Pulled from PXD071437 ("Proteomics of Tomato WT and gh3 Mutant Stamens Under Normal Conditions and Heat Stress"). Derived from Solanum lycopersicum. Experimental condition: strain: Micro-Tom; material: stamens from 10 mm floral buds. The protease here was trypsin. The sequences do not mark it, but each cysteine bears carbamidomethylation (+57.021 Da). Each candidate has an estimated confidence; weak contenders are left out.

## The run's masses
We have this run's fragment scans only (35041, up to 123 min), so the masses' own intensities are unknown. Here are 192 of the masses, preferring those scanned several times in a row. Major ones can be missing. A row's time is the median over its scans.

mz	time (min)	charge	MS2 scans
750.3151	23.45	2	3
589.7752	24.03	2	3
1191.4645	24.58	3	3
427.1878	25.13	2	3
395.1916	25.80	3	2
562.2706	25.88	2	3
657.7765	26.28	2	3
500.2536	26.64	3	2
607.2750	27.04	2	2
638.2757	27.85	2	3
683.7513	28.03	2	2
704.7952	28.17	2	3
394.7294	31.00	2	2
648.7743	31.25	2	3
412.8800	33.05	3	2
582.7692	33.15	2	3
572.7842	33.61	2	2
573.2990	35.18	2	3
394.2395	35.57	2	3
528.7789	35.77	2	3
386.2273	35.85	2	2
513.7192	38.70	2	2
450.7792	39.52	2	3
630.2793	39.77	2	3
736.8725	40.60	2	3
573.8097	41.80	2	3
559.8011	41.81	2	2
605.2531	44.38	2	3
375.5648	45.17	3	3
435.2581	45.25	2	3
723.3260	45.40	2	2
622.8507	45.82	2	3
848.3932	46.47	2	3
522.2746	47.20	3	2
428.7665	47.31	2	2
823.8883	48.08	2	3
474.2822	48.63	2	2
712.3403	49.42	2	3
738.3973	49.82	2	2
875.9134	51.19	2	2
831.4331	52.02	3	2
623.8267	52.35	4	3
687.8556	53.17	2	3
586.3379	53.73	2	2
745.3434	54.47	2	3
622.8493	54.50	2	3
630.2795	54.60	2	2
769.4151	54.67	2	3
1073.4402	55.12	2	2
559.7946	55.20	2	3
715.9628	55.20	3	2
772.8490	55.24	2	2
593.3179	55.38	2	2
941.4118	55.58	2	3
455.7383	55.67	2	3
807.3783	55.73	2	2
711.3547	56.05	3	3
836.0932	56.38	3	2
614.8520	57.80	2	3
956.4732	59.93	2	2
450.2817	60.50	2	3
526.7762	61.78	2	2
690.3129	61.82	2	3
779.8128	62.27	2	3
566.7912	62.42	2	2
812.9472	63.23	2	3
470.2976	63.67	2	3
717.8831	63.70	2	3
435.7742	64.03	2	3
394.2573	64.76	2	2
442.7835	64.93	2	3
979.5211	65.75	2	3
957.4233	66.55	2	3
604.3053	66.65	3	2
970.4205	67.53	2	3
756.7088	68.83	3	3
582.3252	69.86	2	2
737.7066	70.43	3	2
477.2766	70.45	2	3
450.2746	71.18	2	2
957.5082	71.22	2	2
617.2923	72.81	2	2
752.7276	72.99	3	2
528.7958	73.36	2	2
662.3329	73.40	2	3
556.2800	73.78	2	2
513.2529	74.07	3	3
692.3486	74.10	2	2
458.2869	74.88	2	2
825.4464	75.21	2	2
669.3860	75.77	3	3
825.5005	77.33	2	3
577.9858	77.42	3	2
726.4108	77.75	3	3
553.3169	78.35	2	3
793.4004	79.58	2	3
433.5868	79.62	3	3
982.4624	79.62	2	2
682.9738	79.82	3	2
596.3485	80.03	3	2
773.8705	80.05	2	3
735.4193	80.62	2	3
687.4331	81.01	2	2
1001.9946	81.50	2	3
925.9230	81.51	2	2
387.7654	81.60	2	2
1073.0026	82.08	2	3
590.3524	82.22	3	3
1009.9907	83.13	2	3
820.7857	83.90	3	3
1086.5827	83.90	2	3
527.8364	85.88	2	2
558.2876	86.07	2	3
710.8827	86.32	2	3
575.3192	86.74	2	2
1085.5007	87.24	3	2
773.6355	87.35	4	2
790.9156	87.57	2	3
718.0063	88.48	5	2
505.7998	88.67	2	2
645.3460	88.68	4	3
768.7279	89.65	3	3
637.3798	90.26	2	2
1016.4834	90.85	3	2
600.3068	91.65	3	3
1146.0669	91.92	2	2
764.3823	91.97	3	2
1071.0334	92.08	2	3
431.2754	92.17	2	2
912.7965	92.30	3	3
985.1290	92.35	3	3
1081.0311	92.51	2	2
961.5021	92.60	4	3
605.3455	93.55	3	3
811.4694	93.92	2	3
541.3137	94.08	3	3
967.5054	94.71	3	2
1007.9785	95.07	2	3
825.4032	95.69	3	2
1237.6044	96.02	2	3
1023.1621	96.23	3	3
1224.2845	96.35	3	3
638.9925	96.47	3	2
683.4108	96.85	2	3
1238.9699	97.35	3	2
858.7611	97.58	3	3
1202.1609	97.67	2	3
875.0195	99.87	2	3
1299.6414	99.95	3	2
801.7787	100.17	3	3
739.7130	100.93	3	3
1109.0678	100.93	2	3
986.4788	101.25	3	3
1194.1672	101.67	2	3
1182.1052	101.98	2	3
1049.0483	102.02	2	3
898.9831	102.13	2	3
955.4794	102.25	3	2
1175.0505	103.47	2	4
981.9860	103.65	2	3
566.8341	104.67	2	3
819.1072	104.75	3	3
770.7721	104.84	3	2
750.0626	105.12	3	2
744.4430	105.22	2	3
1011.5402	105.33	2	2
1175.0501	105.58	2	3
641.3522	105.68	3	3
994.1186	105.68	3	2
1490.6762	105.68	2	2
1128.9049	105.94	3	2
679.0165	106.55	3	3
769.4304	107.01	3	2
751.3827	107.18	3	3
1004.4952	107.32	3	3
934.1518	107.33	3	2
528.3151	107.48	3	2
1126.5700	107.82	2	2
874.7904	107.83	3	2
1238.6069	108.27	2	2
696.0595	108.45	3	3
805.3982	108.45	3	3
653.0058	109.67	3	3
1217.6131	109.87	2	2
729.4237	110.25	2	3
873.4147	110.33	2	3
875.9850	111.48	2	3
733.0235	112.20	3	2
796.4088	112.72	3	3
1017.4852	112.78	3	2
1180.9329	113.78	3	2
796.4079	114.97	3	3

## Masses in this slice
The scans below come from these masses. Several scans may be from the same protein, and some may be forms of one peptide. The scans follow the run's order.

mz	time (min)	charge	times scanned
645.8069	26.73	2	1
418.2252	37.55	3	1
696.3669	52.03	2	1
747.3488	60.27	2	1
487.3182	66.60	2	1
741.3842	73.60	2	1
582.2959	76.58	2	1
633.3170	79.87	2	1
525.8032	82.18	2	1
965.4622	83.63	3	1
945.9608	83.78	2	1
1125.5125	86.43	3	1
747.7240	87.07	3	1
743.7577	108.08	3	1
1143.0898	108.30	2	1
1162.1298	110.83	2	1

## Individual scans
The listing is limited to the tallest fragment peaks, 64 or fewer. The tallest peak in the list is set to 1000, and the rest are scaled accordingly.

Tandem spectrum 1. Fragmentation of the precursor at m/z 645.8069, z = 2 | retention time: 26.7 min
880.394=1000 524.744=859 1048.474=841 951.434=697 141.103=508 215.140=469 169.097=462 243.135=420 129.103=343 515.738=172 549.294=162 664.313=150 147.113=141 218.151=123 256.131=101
Identified fragments:
- 880.394: y8
- 524.744: y10^2
- 1048.474: y10
- 951.434: y9
- 141.103: PA-CO internal
- 215.140: a2
- 169.097: PA internal
- 243.135: b2
- 129.103: y1-H2O
- 515.738: y10-H2O^2
- 549.294: y5
- 664.313: y6
- 147.113: y1
- 256.131: PAS internal
Candidates:
- LEPASEDATETK, probability 0.99

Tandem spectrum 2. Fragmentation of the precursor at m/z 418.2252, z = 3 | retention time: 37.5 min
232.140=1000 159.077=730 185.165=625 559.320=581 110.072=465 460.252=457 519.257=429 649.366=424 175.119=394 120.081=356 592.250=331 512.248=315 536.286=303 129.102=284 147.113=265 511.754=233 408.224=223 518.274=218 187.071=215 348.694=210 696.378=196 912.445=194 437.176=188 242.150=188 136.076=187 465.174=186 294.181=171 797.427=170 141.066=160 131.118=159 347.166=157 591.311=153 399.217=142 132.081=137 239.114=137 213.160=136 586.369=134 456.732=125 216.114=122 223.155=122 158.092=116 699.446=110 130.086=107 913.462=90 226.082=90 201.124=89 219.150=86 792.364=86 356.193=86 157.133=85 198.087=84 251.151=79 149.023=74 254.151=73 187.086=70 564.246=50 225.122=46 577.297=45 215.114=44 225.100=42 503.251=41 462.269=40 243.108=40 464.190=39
Identified fragments:
- 232.140: y2
- 185.165: a2
- 559.320: y5
- 110.072: imm. H
- 460.252: y4
- 175.119: y1
- 512.248: y9-NH3^2
- 511.754: y9-H2O^2
- 348.694: y6^2
- 696.378: y6
- 912.445: y8
- 242.150: LQ internal
- 797.427: y7
- 347.166: y3
- 399.217: y7^2
- 239.114: TH internal
- 213.160: b2
- 456.732: y8^2
- 158.092: y1-NH3
- 577.297: y10^2
- 215.114: y2-NH3
Candidates:
- VLQDTHVIDGR, probability 0.99

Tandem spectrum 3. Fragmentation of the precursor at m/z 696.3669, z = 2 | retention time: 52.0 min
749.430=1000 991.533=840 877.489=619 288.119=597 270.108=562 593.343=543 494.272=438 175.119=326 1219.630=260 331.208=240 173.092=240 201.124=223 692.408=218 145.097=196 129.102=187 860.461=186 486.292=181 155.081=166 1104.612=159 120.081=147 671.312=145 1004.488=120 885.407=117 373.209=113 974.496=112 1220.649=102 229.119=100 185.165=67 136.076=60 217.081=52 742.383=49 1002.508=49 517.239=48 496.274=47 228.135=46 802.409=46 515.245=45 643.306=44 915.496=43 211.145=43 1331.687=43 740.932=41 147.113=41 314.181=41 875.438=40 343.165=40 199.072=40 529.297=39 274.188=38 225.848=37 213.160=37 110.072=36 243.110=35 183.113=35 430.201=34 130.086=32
Identified fragments:
- 749.430: y7
- 991.533: y9
- 877.489: y8
- 288.119: b3
- 270.108: b3-H2O
- 593.343: y5
- 494.272: y4
- 175.119: y1
- 1219.630: y11
- 331.208: y3
- 173.092: b2
- 201.124: DL-CO internal
- 692.408: y6
- 145.097: a2
- 860.461: y8-NH3
- 155.081: b2-H2O
- 1104.612: y10
- 974.496: y9-NH3
- 229.119: DL internal
- 136.076: imm. Y
- 217.081: TD internal
- 496.274: y9^2
- 228.135: LN internal
- 515.245: b5
- 643.306: b6
- 314.181: y3-NH3
- 199.072: TD-H2O internal
- 274.188: y2
- 243.110: NQ internal
Candidates:
- ATDLNQGVVYGVR, probability 0.99

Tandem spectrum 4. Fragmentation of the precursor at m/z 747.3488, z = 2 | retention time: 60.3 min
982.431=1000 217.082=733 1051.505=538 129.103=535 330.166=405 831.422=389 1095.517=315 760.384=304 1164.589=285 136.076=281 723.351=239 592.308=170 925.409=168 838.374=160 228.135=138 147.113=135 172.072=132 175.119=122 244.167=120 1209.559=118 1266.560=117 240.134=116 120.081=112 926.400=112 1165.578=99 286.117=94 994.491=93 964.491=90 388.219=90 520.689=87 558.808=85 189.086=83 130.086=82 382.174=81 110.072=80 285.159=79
Identified fragments:
- 982.431: y10
- 129.103: y1-H2O
- 1095.517: y11
- 723.351: y7
- 592.308: y6
- 925.409: y9
- 838.374: y8
- 228.135: b2
- 147.113: y1
- 172.072: NG internal
- 244.167: y2
- 1209.559: y12
- 120.081: imm. F
- 286.117: NGN internal
- 388.219: y4
- 130.086: y1-NH3
- 382.174: b4-NH3
- 285.159: b3
Candidates:
- LNGNLGSDMGFSGPK, probability 0.90

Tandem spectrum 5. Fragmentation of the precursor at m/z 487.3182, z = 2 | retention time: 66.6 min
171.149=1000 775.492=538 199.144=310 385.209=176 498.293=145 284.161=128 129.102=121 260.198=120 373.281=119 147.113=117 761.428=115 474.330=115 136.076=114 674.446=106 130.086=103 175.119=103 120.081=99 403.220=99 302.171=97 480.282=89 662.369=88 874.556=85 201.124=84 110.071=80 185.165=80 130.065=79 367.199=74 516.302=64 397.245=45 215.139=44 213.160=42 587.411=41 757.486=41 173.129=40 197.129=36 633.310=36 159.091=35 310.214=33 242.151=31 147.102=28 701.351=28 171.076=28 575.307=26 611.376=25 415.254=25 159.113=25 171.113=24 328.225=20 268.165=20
Identified fragments:
- 171.149: a2
- 775.492: y7
- 199.144: b2
- 284.161: TSL-H2O internal
- 129.102: y1-H2O
- 260.198: y2
- 373.281: y3
- 147.113: y1
- 474.330: y4
- 674.446: y6
- 130.086: y1-NH3
- 403.220: TSLT internal
- 302.171: TSL internal
- 874.556: y8
- 201.124: VT internal
- 215.139: LT internal
- 587.411: y5
- 757.486: y7-H2O
- 173.129: VT-CO internal
- 197.129: LT-H2O internal
- 310.214: LTL-H2O internal
- 415.254: SLTL internal
- 328.225: LTL internal
Candidates:
- VVTSLTLLK, probability 0.99

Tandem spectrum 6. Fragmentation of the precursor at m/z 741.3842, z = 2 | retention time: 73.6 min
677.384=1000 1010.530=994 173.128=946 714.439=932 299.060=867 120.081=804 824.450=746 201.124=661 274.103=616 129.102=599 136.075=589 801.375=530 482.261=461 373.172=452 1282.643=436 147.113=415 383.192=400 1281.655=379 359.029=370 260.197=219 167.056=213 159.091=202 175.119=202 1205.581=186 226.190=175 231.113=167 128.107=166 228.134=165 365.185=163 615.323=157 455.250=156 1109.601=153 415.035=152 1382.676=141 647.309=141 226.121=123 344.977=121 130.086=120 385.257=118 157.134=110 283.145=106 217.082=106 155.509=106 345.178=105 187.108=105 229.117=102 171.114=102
Identified fragments:
- 677.384: y7
- 1010.530: y9
- 173.128: a2
- 120.081: imm. F
- 824.450: y8
- 201.124: b2
- 274.103: TGD internal
- 129.102: y1-H2O
- 373.172: b4
- 147.113: y1
- 1281.655: y12
- 260.197: y2
- 159.091: imm. W
- 1109.601: y10
- 130.086: y1-NH3
- 345.178: a4
Candidates:
- VTGDVWFGTGTTLK, probability 0.99

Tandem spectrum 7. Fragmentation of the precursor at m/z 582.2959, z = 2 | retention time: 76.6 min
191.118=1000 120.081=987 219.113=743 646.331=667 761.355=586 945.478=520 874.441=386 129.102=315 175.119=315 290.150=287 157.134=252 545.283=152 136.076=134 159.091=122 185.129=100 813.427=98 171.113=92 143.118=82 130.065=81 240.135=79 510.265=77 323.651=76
Identified fragments:
- 191.118: a2
- 120.081: imm. F
- 219.113: b2
- 646.331: y5
- 761.355: y6
- 945.478: y8
- 874.441: y7
- 175.119: y1
- 290.150: b3
- 157.134: AI-CO internal
- 545.283: y4
- 159.091: imm. W
- 185.129: AI internal
Candidates:
- AFAIDTPWSR, probability 0.99

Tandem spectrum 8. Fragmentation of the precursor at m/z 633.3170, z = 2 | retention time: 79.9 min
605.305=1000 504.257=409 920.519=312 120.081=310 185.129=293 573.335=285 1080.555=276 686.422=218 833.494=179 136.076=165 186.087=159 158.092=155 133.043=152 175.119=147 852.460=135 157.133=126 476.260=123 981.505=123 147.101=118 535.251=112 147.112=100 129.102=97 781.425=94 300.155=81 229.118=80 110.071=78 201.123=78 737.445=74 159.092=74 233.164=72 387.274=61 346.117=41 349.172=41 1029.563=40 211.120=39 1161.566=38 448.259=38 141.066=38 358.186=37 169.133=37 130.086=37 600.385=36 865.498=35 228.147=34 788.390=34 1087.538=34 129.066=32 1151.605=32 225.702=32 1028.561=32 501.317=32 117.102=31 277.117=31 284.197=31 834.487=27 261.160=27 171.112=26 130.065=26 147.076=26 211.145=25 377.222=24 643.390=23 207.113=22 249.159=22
Identified fragments:
- 920.519: y8
- 120.081: imm. F
- 573.335: y5
- 1080.555: y9
- 686.422: y6
- 833.494: y7
- 186.087: b2
- 158.092: a2
- 133.043: imm. C(cam)
- 175.119: y1
- 300.155: IGE internal
- 387.274: y3
- 346.117: b3
- 1151.605: y10
Candidates:
- NACSFIGELVR, probability 0.99

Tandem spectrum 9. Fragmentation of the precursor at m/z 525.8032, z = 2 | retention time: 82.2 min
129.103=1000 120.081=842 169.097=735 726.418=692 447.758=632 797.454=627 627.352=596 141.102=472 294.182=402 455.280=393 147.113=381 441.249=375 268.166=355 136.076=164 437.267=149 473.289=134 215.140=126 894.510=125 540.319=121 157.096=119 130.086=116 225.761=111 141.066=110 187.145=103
Identified fragments:
- 129.103: a2
- 120.081: imm. F
- 169.097: PA internal
- 726.418: y6
- 447.758: y8^2
- 797.454: y7
- 627.352: y5
- 141.102: PA-CO internal
- 294.182: y2
- 147.113: y1
- 441.249: y3
- 268.166: VPA internal
- 894.510: y8
- 540.319: y4
- 157.096: b2
- 130.086: y1-NH3
Candidates:
- GVPAVSVFFK, probability 0.99

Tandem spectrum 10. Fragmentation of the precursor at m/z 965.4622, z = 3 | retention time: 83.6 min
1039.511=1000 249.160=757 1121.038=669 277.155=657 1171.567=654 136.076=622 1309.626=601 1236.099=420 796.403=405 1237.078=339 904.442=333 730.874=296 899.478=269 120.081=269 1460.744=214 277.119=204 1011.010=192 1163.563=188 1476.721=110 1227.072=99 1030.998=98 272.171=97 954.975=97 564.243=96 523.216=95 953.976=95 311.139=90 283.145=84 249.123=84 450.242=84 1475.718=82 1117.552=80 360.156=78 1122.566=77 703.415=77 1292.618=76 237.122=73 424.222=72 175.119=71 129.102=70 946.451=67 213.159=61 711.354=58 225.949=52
Identified fragments:
- 1039.511: y18^2
- 249.160: a2
- 1121.038: y19^2
- 277.155: b2
- 1171.567: y20^2
- 136.076: imm. Y
- 1309.626: y22^2
- 1236.099: y21^2
- 796.403: y13^2
- 904.442: y15^2
- 899.478: y7
- 120.081: imm. F
- 277.119: FE internal
- 1011.010: y17^2
- 1476.721: y12-NH3 isotope
- 1227.072: y21-H2O^2
- 1030.998: y18-NH3^2
- 272.171: y2
- 953.976: y16^2
- 311.139: YF internal
- 283.145: YF-CO internal
- 249.123: FE-CO internal
- 450.242: y7^2
- 1475.718: y12-NH3
- 424.222: b3
- 175.119: y1
- 711.354: y11^2
Candidates:
- IYFETYGNVTDVAIMYDQQTNRPR, probability 0.99

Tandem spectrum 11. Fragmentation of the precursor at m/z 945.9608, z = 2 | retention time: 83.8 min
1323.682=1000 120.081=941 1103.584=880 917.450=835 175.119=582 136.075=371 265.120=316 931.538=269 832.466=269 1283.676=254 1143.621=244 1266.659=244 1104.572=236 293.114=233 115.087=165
Identified fragments:
- 1323.682: y12
- 120.081: imm. F
- 1103.584: y10
- 175.119: y1
- 136.075: imm. Y
- 265.120: a2
- 931.538: y8
- 832.466: y7
- 1266.659: y11
- 293.114: b2
Candidates:
- EYFQGYGDVVQTVVMR, probability 0.90

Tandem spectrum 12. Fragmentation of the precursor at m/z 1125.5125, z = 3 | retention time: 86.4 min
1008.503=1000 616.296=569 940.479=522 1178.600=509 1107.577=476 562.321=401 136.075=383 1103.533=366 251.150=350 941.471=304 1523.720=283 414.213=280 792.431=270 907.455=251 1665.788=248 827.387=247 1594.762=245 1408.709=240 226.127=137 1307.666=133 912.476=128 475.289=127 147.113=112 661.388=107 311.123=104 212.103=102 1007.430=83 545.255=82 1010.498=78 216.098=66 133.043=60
Identified fragments:
- 1008.503: y9
- 616.296: b5
- 940.479: b8
- 1178.600: y11
- 1107.577: y10
- 562.321: y5
- 136.075: imm. Y
- 1103.533: b9
- 251.150: b2
- 1523.720: y14
- 414.213: b3
- 792.431: y7
- 907.455: y8
- 1665.788: y16
- 827.387: b7
- 1594.762: y15
- 1408.709: y13
- 1307.666: y12
- 912.476: a8
- 475.289: y4
- 147.113: y1
- 661.388: y6
- 212.103: PN internal
- 545.255: b4
- 216.098: SQ internal
- 133.043: imm. C(cam)
Candidates:
- IHYMAPNIYCCGAGTAADTEAVTDMVSSQLK, probability 0.99

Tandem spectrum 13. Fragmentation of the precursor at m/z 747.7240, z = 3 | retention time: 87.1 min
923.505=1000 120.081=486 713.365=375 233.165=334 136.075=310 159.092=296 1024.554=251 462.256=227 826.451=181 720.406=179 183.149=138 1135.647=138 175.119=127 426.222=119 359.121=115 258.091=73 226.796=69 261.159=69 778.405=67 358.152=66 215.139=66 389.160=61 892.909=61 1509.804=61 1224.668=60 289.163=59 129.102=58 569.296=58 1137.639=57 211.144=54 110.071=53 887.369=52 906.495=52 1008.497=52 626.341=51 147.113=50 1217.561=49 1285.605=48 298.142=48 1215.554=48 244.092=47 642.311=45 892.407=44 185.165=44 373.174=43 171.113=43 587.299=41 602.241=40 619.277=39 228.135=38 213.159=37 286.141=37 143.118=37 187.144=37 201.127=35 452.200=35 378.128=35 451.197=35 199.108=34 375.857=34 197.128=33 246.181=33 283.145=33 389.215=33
Identified fragments:
- 923.505: y8
- 120.081: imm. F
- 713.365: y6
- 233.165: a2
- 1024.554: y9
- 462.256: y8^2
- 826.451: y7
- 183.149: PI-CO internal
- 175.119: y1
- 426.222: y3
- 359.121: DDQ internal
- 261.159: b2
- 215.139: LT internal
- 1509.804: y14
- 1224.668: y11
- 289.163: y2
- 1137.639: y10
- 211.144: PI internal
- 110.071: imm. H
- 626.341: y5
- 244.092: DQ internal
- 373.174: GLDS internal
- 171.113: LG internal
- 602.241: b5-NH3
- 619.277: b5
- 286.141: GLD internal
- 143.118: LG-CO internal
- 187.144: LT-CO internal
- 378.128: FDD internal
- 199.108: TP internal
- 197.128: LT-H2O internal
Candidates:
- LFDDQLGLDSLTPISSIHNR, probability 0.99

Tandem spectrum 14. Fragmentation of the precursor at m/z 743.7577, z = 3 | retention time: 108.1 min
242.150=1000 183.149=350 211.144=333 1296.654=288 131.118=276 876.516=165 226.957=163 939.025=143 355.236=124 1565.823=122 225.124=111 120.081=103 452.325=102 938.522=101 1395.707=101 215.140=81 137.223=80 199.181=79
Identified fragments:
- 242.150: b2
- 183.149: IP-CO internal
- 211.144: IP internal
- 1296.654: y11
- 876.516: y7
- 355.236: b3
- 1565.823: y14
- 225.124: b2-NH3
- 1395.707: y12
Candidates:
- LQIPIVGLVDSSMPLDIYKK, probability 0.90

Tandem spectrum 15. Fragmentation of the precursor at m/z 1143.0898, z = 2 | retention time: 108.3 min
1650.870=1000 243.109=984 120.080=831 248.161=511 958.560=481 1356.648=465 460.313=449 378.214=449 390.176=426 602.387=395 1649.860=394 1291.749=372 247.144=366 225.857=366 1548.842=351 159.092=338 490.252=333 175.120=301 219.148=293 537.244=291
Identified fragments:
- 243.109: NQ internal
- 120.080: imm. F
- 248.161: y2
- 958.560: y9
- 460.313: y4
- 390.176: FNQ internal
- 602.387: y6
- 1649.860: y15
- 1291.749: y12
- 247.144: b2
- 1548.842: y14
- 219.148: a2
- 537.244: FNQF internal
Candidates:
- VFNQFTEQFSVNELAALVTK, probability 0.90

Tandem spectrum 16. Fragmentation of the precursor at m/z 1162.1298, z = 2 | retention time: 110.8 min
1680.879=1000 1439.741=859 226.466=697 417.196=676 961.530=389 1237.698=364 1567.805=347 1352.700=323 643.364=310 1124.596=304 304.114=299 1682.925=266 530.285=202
Identified fragments:
- 1680.879: y15
- 1439.741: y13
- 417.196: b4
- 961.530: y9
- 1237.698: y11
- 1567.805: y14
- 1352.700: y12
- 643.364: b6
- 1124.596: y10
- 304.114: b3
- 530.285: b5
Candidates:
- TSDLLILQSDLYTSVEGTLVR, probability 0.90

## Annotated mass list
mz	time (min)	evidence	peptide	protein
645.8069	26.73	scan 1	LEPASEDATETK	UTP--glucose-1-phosphate uridylyltransferase (A0A3Q7EI60)
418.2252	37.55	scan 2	VLQDTHVIDGR	RRM domain-containing protein (A0A3Q7FF20)
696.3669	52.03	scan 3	ATDLNQGVVYGVR	SQD1
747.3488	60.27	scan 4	LNGNLGSDMGFSGPK	UTP--glucose-1-phosphate uridylyltransferase (A0A3Q7EI60)
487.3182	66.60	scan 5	VVTSLTLLK	Proteasome subunit beta (A0A3Q7GHJ1)
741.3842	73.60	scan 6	VTGDVWFGTGTTLK	UTP--glucose-1-phosphate uridylyltransferase (A0A3Q7EI60)
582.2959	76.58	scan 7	AFAIDTPWSR	UTP--glucose-1-phosphate uridylyltransferase (A0A3Q7EI60)
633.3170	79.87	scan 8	NACSFIGELVR	UTP--glucose-1-phosphate uridylyltransferase (A0A3Q7EI60)
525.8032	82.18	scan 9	GVPAVSVFFK	50S ribosomal protein L18 (A0A3Q7HDB5)
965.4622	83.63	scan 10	IYFETYGNVTDVAIMYDQQTNRPR	RRM domain-containing protein (A0A3Q7FF20)
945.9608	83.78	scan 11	EYFQGYGDVVQTVVMR	RRM domain-containing protein (A0A3Q7FF20)
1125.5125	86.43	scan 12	IHYMAPNIYCCGAGTAADTEAVTDMVSSQLK	Proteasome subunit beta (A0A3Q7GHJ1)
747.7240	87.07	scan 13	LFDDQLGLDSLTPISSIHNR	SQD1
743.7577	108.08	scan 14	LQIPIVGLVDSSMPLDIYKK	UTP--glucose-1-phosphate uridylyltransferase (A0A3Q7EI60)
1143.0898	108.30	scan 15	VFNQFTEQFSVNELAALVTK	SQD1
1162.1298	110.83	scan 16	TSDLLILQSDLYTSVEGTLVR	UTP--glucose-1-phosphate uridylyltransferase (A0A3Q7EI60)

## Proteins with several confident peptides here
- Scans 1, 4, 6, 7, 8, 14 and 16: 7 peptides of UTP--glucose-1-phosphate uridylyltransferase (LOC101263844, A0A3Q7EI60). These scans cover residues 52-62, 146-165, 237-248, 259-273, 478-487, 494-514 and 556-569 of its 607 residues.
- Scans 2, 10 and 11: 3 peptides of RRM domain-containing protein (LOC101264892, A0A3Q7FF20). These scans cover residues 24-39, 63-73 and 127-150 of its 427 residues.
- Scans 3, 13 and 15: 3 peptides of UDP-sulfoquinovose synthase (SQD1, C0LIR3). These scans cover residues 124-143, 290-302 and 376-395 of its 480 residues.
- Scans 5 and 12: 2 peptides of Proteasome subunit beta (LOC101248875, A0A3Q7GHJ1). These scans cover residues 71-101 and 113-121 of its 270 residues.